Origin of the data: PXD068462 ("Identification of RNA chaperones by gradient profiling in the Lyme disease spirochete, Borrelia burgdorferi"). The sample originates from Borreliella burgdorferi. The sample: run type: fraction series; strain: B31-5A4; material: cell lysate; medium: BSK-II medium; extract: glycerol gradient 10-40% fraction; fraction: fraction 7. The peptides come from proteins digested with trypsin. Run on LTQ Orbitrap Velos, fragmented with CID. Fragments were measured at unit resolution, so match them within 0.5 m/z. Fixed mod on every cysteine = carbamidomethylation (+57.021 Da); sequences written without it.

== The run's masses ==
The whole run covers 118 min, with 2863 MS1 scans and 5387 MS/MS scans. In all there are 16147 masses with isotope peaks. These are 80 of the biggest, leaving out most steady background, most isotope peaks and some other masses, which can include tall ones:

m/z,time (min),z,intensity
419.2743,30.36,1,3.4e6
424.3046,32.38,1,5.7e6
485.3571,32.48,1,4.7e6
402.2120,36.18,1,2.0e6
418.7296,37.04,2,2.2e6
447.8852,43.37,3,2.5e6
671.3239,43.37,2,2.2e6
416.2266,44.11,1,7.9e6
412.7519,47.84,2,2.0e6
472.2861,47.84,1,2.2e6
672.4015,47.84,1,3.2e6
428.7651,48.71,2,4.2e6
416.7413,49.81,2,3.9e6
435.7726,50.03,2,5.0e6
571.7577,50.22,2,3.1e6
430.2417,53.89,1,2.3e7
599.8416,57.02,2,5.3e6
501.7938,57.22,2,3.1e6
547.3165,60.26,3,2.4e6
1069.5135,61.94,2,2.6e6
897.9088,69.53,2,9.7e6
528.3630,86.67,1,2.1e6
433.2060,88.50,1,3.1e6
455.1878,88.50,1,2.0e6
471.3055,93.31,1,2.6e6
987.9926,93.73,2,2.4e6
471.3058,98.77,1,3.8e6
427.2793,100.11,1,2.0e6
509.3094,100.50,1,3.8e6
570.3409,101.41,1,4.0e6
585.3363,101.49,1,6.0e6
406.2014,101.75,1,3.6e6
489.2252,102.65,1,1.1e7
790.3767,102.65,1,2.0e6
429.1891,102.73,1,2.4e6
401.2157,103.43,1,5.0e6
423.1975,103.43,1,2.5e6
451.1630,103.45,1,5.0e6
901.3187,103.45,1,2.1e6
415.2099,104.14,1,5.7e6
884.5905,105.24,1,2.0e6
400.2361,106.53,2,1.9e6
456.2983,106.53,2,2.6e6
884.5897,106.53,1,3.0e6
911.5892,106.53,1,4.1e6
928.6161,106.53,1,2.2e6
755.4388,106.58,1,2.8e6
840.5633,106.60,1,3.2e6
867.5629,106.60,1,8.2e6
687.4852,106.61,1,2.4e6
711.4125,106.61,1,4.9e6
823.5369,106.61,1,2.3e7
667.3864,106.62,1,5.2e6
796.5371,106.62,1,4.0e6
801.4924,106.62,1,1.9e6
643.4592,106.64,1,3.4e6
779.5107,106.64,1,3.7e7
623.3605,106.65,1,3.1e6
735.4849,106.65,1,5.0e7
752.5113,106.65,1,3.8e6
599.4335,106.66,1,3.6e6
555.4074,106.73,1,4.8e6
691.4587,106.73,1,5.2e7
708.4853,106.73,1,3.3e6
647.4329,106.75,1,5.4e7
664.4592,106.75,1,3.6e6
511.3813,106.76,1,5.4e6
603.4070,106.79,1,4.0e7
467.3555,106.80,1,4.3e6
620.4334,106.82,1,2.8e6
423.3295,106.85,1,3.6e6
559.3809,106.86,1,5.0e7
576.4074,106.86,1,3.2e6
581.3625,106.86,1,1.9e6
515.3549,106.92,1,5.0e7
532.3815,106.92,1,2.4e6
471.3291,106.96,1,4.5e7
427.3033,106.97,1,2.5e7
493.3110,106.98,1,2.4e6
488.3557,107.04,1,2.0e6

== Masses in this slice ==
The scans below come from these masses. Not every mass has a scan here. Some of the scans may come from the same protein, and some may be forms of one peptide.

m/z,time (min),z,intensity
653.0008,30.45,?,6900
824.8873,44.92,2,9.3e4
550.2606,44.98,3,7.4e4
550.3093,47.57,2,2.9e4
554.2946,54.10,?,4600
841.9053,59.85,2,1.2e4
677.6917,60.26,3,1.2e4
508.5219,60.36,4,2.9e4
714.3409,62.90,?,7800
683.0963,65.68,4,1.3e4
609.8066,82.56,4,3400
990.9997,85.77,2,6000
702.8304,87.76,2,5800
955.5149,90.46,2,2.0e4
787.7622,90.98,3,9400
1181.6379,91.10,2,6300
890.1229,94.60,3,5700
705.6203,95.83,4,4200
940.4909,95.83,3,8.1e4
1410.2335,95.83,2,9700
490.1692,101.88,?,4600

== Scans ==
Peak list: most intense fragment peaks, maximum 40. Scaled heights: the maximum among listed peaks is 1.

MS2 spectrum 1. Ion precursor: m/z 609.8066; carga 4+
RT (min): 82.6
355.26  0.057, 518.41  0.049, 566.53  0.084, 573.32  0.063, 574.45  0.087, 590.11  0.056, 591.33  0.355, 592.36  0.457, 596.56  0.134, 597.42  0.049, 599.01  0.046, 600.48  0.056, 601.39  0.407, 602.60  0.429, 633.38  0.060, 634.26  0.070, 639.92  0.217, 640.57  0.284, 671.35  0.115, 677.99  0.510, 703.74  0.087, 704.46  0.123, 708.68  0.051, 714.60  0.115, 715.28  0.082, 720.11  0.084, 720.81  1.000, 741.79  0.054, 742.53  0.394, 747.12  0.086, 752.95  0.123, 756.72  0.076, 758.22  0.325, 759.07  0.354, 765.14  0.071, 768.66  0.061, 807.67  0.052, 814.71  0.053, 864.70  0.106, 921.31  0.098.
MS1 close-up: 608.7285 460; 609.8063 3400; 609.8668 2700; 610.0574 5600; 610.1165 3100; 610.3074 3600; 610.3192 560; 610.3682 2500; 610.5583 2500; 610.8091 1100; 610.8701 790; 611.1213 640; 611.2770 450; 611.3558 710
Proposed sequence: YNQLIRIEEELETTAEYHGK
ID confidence: high, 99%
Source protein: Enolase (eno, O51312)
Assignments: 633.38 y5 | 704.46 y6 | 518.41 y9²⁺ | 703.74 y12²⁺ | 768.66 y13²⁺ | 602.60 y15³⁺ | 677.99 y17³⁺ | 720.81 y18³⁺

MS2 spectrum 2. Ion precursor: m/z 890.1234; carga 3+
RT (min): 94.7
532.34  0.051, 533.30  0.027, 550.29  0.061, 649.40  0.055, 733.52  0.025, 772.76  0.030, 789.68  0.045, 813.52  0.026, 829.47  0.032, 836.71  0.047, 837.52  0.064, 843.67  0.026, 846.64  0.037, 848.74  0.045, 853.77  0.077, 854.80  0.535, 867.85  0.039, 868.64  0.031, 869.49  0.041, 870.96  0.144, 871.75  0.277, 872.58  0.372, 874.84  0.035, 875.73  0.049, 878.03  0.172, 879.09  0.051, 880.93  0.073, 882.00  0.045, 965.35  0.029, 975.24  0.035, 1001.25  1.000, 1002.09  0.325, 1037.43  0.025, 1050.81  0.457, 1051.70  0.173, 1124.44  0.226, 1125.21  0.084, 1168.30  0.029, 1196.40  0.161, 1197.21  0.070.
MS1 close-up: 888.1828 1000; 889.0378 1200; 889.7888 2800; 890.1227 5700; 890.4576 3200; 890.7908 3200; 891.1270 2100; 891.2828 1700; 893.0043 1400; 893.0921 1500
Proposed sequence: EFGSFVPILVLTTESEQSKVDEGR isolated at M+1
ID confidence: fairly high, 90%
Source protein: Chemotaxis response regulator (BB_0570, O51517)
Assignments: 733.52 y13²⁺ | 1001.25 y18²⁺ | 1050.81 y19²⁺ | 1124.44 y20²⁺ | 1196.40 y22²⁺ | 550.29 b5-H2O

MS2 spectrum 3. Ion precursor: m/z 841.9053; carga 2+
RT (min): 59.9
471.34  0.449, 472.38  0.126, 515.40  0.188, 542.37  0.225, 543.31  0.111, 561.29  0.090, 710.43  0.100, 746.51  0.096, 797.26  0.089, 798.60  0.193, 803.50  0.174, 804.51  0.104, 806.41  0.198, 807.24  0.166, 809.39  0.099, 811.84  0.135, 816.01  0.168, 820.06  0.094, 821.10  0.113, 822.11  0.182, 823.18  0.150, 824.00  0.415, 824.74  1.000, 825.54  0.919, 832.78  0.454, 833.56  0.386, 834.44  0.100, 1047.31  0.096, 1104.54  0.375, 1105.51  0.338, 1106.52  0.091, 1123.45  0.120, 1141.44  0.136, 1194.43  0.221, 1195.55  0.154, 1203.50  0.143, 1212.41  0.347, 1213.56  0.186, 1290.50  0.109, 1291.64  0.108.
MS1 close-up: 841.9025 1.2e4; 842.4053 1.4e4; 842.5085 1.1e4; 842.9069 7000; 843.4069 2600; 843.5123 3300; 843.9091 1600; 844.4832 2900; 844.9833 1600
Proposed sequence: GYATSVGDEGGFAPNLK
ID confidence: high, 99%
Source protein: Enolase (eno, O51312)
Assignments: 471.34 y4 | 542.37 y5 | 746.51 y7 | 803.50 y8 | 1104.54 y11 | 1203.50 y12 | 1290.50 y13 | 1141.44 b12 | 1212.41 b13 | 515.40 y10-H2O²⁺ | 561.29 b6-H2O | 1123.45 b12-H2O | 1194.43 b13-H2O | 832.78 precursor-H2O²⁺ | 472.38 y4 iso1 | 804.51 y8 iso1 | 1195.55 b13-H2O iso1 | 1213.56 b13 iso1 | 1291.64 y13 iso1

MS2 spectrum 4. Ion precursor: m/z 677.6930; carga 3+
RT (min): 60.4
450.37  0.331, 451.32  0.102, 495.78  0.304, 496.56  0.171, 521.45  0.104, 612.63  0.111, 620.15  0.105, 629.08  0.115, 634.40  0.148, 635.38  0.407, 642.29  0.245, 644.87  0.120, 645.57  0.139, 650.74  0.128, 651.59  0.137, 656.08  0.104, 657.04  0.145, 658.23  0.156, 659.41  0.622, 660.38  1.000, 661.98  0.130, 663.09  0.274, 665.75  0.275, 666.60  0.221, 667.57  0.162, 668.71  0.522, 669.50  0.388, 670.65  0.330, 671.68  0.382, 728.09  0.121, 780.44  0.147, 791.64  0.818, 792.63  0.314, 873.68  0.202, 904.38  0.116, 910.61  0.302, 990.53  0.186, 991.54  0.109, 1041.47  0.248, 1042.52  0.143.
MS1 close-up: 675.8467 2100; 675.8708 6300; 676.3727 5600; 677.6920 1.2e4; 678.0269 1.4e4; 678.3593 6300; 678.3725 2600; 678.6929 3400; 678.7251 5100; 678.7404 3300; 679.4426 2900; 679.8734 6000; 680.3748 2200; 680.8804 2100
Proposed sequence: VGEYKDIVHPISQDFRK
ID confidence: high, 99%
Source protein: Putative septation protein SpoVG (spoVG, O51726)
Assignments: 450.37 y3 | 780.44 y6 | 990.53 y8 | 495.78 y8²⁺ | 728.09 y12²⁺ | 873.68 y14²⁺ | 644.87 y16³⁺ | 904.38 b8 | 1041.47 b9 | 521.45 b9²⁺ | 791.64 b14²⁺ | 671.68 precursor-H2O³⁺ | 451.32 y3 iso1 | 991.54 y8 iso1 | 1042.52 b9 iso1

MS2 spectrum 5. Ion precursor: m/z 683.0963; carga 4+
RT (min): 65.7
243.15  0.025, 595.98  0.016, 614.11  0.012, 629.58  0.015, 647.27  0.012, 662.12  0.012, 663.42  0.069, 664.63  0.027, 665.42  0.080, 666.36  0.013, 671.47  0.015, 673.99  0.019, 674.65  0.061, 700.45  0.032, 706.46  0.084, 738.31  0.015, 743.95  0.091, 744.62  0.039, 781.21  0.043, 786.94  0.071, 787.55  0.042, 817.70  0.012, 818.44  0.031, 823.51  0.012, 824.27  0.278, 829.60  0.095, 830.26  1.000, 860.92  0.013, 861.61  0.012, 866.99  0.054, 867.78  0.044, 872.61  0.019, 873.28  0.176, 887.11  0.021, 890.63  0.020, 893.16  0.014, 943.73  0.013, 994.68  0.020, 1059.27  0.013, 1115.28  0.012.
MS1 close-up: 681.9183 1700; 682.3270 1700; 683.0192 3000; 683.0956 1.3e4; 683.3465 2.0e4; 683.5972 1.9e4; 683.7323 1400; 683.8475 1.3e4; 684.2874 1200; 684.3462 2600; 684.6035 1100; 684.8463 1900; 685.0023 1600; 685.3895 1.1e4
Proposed sequence: IEEELETTAEYHGKSVFYSIKQK
ID confidence: fairly high, 90%
Source protein: Enolase (eno, O51312)
Assignments: 706.46 y18³⁺ | 743.95 y19³⁺ | 786.94 y20³⁺ | 243.15 b2

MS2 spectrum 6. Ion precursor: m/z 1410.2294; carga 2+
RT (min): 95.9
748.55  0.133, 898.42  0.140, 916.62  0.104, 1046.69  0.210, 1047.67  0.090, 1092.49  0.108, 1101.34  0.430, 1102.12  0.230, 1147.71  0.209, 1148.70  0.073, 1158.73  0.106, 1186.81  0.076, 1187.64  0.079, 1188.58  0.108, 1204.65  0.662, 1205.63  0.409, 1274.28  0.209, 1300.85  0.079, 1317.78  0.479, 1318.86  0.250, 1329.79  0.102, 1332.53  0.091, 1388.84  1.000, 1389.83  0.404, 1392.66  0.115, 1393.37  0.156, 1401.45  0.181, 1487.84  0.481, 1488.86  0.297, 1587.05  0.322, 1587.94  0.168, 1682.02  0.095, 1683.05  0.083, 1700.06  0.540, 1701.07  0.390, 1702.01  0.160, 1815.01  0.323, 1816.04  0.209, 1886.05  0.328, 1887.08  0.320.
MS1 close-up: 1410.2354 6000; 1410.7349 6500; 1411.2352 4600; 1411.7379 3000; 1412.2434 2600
Proposed sequence: SGETEDTTIADLVVALGTGQIKTGSLSR
ID confidence: fairly high, 90%
Source protein: Enolase (eno, O51312)
Assignments: 748.55 y7 | 1046.69 y10 | 1147.71 y11 | 1204.65 y12 | 1317.78 y13 | 1388.84 y14 | 1487.84 y15 | 1587.05 y16 | 1700.06 y17 | 1815.01 y18 | 1886.05 y19 | 1101.34 y22²⁺ | 1158.73 y23²⁺ | 1332.53 b13 | 1186.81 y12-H2O | 1187.64 y12-NH3 | 1300.85 y13-NH3 | 1682.02 y17-H2O | 916.62 b9-H2O | 1092.49 a11 | 1401.45 precursor-H2O²⁺ | 1047.67 y10 iso1 | 1148.70 y11 iso1 | 1205.63 y12 iso1 | 1318.86 y13 iso1 | 1389.83 y14 iso1 | 1488.86 y15 iso1 | 1587.94 y16 iso1 | 1683.05 y17-H2O iso1 | 1701.07 y17 iso1 | 1816.04 y18 iso1 | 1887.08 y19 iso1

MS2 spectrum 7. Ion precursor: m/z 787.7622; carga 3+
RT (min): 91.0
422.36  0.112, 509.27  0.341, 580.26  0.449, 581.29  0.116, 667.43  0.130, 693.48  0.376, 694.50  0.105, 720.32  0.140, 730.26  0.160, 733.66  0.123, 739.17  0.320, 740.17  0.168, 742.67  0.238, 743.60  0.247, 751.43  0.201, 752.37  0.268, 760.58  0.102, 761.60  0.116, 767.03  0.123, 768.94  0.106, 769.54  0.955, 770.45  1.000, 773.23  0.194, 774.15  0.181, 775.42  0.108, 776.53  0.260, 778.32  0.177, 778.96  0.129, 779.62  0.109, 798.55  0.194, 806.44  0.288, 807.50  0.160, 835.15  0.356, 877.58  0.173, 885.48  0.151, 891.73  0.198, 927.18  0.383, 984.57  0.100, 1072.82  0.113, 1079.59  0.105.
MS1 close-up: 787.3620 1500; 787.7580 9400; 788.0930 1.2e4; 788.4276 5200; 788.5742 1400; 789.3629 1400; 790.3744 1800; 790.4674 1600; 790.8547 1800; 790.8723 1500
Proposed sequence: SVVGNDLLSPTLSNSAILASFGAK
ID confidence: fairly high, 90%
Source protein: p66 protein (Q44881)
Assignments: 422.36 y4 | 509.27 y5 | 580.26 y6 | 693.48 y7 | 806.44 y8 | 877.58 y9 | 739.17 y15²⁺ | 798.55 b8 | 885.48 b9 | 778.32 b16²⁺ | 835.15 b17²⁺ | 891.73 b18²⁺ | 927.18 b19²⁺ | 1072.82 b22²⁺ | 667.43 b7-H2O | 769.54 b16-H2O²⁺ | 581.29 y6 iso1 | 694.50 y7 iso1 | 807.50 y8 iso1

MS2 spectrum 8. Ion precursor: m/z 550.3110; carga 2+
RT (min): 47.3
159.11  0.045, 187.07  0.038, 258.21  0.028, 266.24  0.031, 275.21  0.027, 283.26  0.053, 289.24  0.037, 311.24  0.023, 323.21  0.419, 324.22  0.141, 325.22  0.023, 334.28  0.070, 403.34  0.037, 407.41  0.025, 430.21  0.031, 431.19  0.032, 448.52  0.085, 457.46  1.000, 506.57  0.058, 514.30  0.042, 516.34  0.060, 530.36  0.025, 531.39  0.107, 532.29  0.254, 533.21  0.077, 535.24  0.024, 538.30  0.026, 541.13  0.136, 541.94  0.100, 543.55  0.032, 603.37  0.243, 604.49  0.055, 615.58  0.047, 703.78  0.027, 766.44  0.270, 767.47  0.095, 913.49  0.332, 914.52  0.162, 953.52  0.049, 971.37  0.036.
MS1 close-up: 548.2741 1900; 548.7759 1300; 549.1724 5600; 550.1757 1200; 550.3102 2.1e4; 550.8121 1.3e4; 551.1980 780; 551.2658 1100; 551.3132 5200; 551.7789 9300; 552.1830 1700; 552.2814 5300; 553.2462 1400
Proposed sequence: SVFYSIKQK
ID confidence: high, 99%
Source protein: Enolase (eno, O51312)
Assignments: 275.21 y2 | 403.34 y3 | 516.34 y4 | 603.37 y5 | 766.44 y6 | 913.49 y7 | 457.46 y7²⁺ | 187.07 b2 | 334.28 b3 | 953.52 b8 | 258.21 y2-NH3 | 448.52 y7-H2O²⁺ | 159.11 a2 | 541.13 precursor-H2O²⁺ | 604.49 y5 iso1 | 767.47 y6 iso1 | 914.52 y7 iso1

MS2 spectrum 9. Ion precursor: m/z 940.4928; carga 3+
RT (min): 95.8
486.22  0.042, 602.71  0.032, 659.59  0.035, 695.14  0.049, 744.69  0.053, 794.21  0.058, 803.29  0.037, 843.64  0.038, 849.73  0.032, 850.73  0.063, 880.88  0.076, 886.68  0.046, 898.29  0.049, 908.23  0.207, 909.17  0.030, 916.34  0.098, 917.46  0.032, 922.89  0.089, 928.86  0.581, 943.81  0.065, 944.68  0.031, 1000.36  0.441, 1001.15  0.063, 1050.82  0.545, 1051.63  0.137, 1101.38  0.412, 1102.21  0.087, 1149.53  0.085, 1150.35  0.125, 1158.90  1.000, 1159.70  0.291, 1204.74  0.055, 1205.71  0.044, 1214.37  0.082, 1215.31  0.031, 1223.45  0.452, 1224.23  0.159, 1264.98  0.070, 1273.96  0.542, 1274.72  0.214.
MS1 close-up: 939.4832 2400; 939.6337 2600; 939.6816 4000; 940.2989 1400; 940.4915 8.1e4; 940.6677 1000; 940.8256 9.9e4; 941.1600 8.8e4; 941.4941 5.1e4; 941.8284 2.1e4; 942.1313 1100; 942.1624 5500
Same neutral mass as scan 6, at another charge and at about the same time. Shared peaks include that scan's y12, y22²⁺ and y23²⁺.
Proposed sequence: SGETEDTTIADLVVALGTGQIKTGSLSR
ID confidence: high, 99%
Source protein: Enolase (eno, O51312)
Assignments: 1204.74 y12 | 659.59 y13²⁺ | 744.69 y15²⁺ | 794.21 y16²⁺ | 850.73 y17²⁺ | 908.23 y18²⁺ | 943.81 y19²⁺ | 1000.36 y20²⁺ | 1050.82 y21²⁺ | 1101.38 y22²⁺ | 1158.90 y23²⁺ | 1273.96 y25²⁺ | 486.22 b5-H2O | 803.29 b8-H2O | 916.34 b9-H2O or b19²⁺ | 1214.37 b25-H2O²⁺ or y24-H2O²⁺ | 1223.45 y24²⁺ or b25²⁺ | 1205.71 y12 iso1

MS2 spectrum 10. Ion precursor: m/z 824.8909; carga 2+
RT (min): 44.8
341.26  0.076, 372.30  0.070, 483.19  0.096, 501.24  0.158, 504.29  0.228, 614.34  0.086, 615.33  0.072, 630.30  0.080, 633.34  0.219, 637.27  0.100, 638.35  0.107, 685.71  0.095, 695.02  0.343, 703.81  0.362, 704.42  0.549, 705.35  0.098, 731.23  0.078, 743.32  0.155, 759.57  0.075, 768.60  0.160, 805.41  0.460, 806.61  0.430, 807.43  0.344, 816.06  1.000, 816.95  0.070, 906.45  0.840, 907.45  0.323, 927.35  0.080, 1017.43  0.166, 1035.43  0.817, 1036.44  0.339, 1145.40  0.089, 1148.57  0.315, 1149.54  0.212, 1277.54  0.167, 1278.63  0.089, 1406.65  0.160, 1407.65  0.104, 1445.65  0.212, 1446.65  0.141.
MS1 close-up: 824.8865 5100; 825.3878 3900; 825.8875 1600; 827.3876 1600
Compared with scan 1, the neutral mass is about 787.43 Da lighter. Shared peaks include that scan's y5, y6, y12²⁺ and y13²⁺.
Proposed sequence: IEEELETTAEYHGK
ID confidence: high, 99%
Source protein: Enolase (eno, O51312)
Assignments: 341.26 y3 | 504.29 y4 | 633.34 y5 | 704.42 y6 | 805.41 y7 | 906.45 y8 | 1035.43 y9 | 1148.57 y10 | 1277.54 y11 | 1406.65 y12 | 703.81 y12²⁺ | 768.60 y13²⁺ | 372.30 b3 | 501.24 b4 | 614.34 b5 | 743.32 b6 | 1145.40 b10 | 1445.65 b12 | 1017.43 y9-H2O | 630.30 y11-H2O²⁺ | 695.02 y12-H2O²⁺ | 759.57 y13-H2O²⁺ | 483.19 b4-H2O | 927.35 b8-H2O | 816.06 precursor-H2O²⁺ | 705.35 y6 iso1 | 907.45 y8 iso1 | 1036.44 y9 iso1 | 1149.54 y10 iso1 | 1278.63 y11 iso1 | 1407.65 y12 iso1 | 1446.65 b12 iso1

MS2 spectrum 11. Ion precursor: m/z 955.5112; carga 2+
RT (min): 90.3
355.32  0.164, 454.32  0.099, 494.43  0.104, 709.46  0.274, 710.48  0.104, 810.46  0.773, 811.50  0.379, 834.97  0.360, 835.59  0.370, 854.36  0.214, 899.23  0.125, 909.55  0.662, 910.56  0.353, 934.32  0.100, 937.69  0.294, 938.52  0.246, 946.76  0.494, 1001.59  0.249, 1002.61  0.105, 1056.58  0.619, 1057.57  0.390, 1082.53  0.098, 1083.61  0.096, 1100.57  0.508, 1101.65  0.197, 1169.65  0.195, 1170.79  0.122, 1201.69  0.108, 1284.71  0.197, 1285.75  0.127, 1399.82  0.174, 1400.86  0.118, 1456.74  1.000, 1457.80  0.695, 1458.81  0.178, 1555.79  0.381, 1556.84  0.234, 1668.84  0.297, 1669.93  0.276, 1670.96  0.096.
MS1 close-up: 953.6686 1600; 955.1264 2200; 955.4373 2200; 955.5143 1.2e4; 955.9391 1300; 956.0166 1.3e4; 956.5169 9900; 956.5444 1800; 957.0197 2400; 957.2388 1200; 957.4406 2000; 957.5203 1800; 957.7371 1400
Proposed sequence: IQLVGDDLFVTNTSFLK
ID confidence: fairly high, 90%
Source protein: Enolase (eno, O51312)
Assignments: 709.46 y6 | 810.46 y7 | 909.55 y8 | 1056.58 y9 | 1169.65 y10 | 1284.71 y11 | 1399.82 y12 | 1456.74 y13 | 1555.79 y14 | 1668.84 y15 | 834.97 y15²⁺ | 899.23 y16²⁺ | 355.32 b3 | 454.32 b4 | 854.36 b8 | 1001.59 b9 | 1100.57 b10 | 1201.69 b11 | 1082.53 b10-H2O | 494.43 y4 or b5-NH3 | 946.76 precursor-H2O²⁺ | 710.48 y6 iso1 | 811.50 y7 iso1 | 910.56 y8 iso1 | 1002.61 b9 iso1 | 1057.57 y9 iso1 | 1101.65 b10 iso1 | 1170.79 y10 iso1 | 1285.75 y11 iso1 | 1400.86 y12 iso1 | 1457.80 y13 iso1 | 1556.84 y14 iso1 | 1669.93 y15 iso1

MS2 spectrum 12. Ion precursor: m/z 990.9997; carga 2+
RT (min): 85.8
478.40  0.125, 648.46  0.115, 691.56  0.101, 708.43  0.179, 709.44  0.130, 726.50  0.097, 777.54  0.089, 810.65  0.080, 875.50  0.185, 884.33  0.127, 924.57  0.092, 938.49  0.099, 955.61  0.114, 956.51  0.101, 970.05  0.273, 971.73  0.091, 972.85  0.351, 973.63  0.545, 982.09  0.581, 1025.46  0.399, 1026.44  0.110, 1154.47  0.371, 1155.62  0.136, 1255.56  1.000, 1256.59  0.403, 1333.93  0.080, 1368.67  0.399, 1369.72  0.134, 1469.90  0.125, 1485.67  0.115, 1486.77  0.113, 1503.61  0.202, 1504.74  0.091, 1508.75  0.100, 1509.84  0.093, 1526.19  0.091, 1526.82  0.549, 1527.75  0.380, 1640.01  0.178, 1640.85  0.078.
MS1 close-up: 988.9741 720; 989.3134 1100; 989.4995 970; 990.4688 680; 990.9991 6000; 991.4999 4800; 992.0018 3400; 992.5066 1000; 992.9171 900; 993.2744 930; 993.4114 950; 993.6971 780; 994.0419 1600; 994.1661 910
Proposed sequence: VNQIGTLTETFEAVEMAK
ID confidence: high, 99%
Source protein: Enolase (eno, O51312)
Assignments: 478.40 y4 | 648.46 y6 | 777.54 y7 | 924.57 y8 | 1025.46 y9 | 1154.47 y10 | 1255.56 y11 | 1368.67 y12 | 1469.90 y13 | 1526.82 y14 | 1640.01 y15 | 726.50 b7 | 1333.93 b12 | 1503.61 b14 | 1508.75 y14-H2O | 875.50 y16-H2O²⁺ | 708.43 b7-H2O | 810.65 b8-NH3 | 938.49 b9-H2O | 1485.67 b14-H2O | 982.09 precursor-H2O²⁺ | 1026.44 y9 iso1 | 1155.62 y10 iso1 | 1256.59 y11 iso1 | 1369.72 y12 iso1 | 1504.74 b14 iso1 | 1509.84 y14-H2O iso1 | 1527.75 y14 iso1 | 1640.85 y15 iso1

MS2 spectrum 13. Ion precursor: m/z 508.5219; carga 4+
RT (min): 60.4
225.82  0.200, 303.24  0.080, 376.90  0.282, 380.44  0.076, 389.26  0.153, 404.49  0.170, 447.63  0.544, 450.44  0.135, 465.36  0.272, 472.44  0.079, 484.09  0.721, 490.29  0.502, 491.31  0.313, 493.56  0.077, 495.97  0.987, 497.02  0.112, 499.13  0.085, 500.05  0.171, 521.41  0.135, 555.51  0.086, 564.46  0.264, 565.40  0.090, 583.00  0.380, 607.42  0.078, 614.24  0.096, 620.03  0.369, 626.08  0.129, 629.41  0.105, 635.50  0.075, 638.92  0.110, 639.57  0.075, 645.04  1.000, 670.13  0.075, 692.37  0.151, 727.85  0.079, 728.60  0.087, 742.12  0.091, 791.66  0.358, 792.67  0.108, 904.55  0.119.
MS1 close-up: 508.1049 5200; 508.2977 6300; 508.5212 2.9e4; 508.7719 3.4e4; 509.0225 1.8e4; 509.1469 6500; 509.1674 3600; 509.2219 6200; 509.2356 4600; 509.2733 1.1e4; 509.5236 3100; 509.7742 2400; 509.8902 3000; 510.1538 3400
Same neutral mass as scan 4, at another charge and at about the same time. The peaks in common include scan 4's b8, b9²⁺, b14²⁺, y3, y8²⁺, y12²⁺ and y16³⁺.
Proposed sequence: VGEYKDIVHPISQDFRK
ID confidence: high, 99%
Source protein: Putative septation protein SpoVG (spoVG, O51726)
Assignments: 303.24 y2 | 450.44 y3 | 225.82 y3²⁺ | 495.97 y8²⁺ | 564.46 y9²⁺ | 376.90 y9³⁺ | 614.24 y10²⁺ | 727.85 y12²⁺ | 583.00 y14³⁺ | 645.04 y16³⁺ | 692.37 b6 | 904.55 b8 | 521.41 b9²⁺ | 380.44 b10³⁺ | 670.13 b12²⁺ | 791.66 b14²⁺ | 629.41 b16³⁺ | 555.51 y9-H2O²⁺ | 447.63 y11³⁺ or y7²⁺ | 626.08 y15³⁺ or b11²⁺

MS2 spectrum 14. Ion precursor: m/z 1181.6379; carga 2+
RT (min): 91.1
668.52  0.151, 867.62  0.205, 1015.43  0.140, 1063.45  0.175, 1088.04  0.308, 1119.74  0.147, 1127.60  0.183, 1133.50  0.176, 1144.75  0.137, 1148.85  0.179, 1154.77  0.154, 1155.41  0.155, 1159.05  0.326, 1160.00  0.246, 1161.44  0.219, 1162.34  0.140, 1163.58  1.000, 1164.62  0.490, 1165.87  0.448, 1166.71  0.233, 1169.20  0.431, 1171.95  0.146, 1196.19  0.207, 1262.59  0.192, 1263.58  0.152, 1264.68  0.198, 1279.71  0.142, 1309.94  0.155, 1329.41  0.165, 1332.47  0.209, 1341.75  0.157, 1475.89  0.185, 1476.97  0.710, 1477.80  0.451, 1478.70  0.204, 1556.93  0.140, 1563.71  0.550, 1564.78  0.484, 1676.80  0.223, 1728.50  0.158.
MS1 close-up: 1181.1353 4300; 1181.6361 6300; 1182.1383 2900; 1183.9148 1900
Proposed sequence: SVVGNDLLSPTLSNSAILASFGAK isolated at M+1
ID confidence: low, 60%
Other candidates: something else - low, 40%
Source protein: p66 protein (Q44881), if the peptide is right
Assignments: 1165.87 y12 | 1476.97 y15 | 1563.71 y16 | 1676.80 y17 | 1088.04 y22²⁺ | 1171.95 precursor-H2O²⁺ | 1166.71 y12 iso1 | 1477.80 y15 iso1 | 1564.78 y16 iso1

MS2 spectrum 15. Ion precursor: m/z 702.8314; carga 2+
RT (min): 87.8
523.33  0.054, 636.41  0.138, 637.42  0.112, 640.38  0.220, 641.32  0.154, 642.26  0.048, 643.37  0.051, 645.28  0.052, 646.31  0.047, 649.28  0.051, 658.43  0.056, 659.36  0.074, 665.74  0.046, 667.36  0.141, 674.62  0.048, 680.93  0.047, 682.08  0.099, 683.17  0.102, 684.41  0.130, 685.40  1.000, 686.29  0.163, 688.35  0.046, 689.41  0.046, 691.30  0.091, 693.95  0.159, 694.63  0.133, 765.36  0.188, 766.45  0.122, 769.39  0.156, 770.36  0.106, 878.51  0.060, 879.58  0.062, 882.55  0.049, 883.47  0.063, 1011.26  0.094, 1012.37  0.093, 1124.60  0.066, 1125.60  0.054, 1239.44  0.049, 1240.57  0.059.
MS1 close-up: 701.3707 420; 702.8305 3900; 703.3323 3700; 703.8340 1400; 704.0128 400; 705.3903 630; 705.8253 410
Proposed sequence: ENPADLELELDF
ID confidence: high, 99%
Source protein: Putative septation protein SpoVG (spoVG, O51726)
Assignments: 523.33 y4 | 636.41 y5 | 765.36 y6 | 878.51 y7 | 640.38 b6 | 769.39 b7 | 882.55 b8 | 1124.60 b10 | 693.95 precursor-H2O²⁺ | 766.45 y6 iso1 | 1125.60 b10 iso1

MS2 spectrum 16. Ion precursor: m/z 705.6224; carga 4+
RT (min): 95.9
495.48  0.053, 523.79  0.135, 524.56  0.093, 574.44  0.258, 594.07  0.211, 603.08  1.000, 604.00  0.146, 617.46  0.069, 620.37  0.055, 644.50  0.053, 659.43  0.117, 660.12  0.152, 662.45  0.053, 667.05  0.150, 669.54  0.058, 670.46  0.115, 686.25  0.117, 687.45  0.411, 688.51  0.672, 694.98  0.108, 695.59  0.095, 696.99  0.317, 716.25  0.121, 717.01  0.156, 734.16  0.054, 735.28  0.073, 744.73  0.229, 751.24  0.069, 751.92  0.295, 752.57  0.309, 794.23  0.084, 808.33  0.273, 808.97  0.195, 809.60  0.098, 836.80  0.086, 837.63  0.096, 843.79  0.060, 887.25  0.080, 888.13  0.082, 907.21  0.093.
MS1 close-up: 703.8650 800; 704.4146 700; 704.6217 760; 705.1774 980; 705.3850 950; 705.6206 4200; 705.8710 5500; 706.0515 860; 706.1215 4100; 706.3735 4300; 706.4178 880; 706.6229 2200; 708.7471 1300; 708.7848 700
The same neutral mass as scan 9, in a different charge state and at about the same time. Recurring here: scan 9's y13²⁺, y15²⁺ and y16²⁺.
Proposed sequence: SGETEDTTIADLVVALGTGQIKTGSLSR
ID confidence: fairly high, 90%
Source protein: Enolase (eno, O51312)
Assignments: 620.37 y6 | 495.48 y9²⁺ | 574.44 y11²⁺ | 603.08 y12²⁺ | 659.43 y13²⁺ | 694.98 y14²⁺ | 744.73 y15²⁺ | 794.23 y16²⁺ | 751.92 b15²⁺ | 808.33 b16²⁺

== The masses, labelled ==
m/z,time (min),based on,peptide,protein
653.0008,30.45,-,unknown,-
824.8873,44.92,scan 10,IEEELETTAEYHGK,eno
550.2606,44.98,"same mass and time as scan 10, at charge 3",IEEELETTAEYHGK,eno
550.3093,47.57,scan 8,SVFYSIKQK,eno
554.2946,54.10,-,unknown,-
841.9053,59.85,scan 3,GYATSVGDEGGFAPNLK,eno
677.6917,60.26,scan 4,VGEYKDIVHPISQDFRK,spoVG
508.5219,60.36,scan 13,VGEYKDIVHPISQDFRK,spoVG
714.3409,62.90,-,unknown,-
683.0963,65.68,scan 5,IEEELETTAEYHGKSVFYSIKQK,eno
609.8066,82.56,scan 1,YNQLIRIEEELETTAEYHGK,eno
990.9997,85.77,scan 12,VNQIGTLTETFEAVEMAK,eno
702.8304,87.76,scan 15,ENPADLELELDF,spoVG
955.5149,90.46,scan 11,IQLVGDDLFVTNTSFLK,eno
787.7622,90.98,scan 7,SVVGNDLLSPTLSNSAILASFGAK,p66 protein (Q44881)
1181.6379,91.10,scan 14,SVVGNDLLSPTLSNSAILASFGAK isolated at M+1 (uncertain),"p66 protein (Q44881), if the peptide is right"
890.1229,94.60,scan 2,EFGSFVPILVLTTESEQSKVDEGR isolated at M+1,Chemotaxis response regulator (O51517)
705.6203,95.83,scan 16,SGETEDTTIADLVVALGTGQIKTGSLSR,eno
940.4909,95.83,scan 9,SGETEDTTIADLVVALGTGQIKTGSLSR,eno
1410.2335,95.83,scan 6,SGETEDTTIADLVVALGTGQIKTGSLSR,eno
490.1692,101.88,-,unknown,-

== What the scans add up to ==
- Scans 1, 3, 5, 6, 8, 9, 10, 11, 12 and 16: 8 peptides of Enolase (eno, O51312). These scans cover residues 198-214, 311-327, 342-359, 371-398 and 405-433 of its 433 residues.
- Scans 4, 13 and 15: 2 peptides of Putative septation protein SpoVG (spoVG, O51726). These scans cover residues 57-73 and 86-97 of its 97 residues.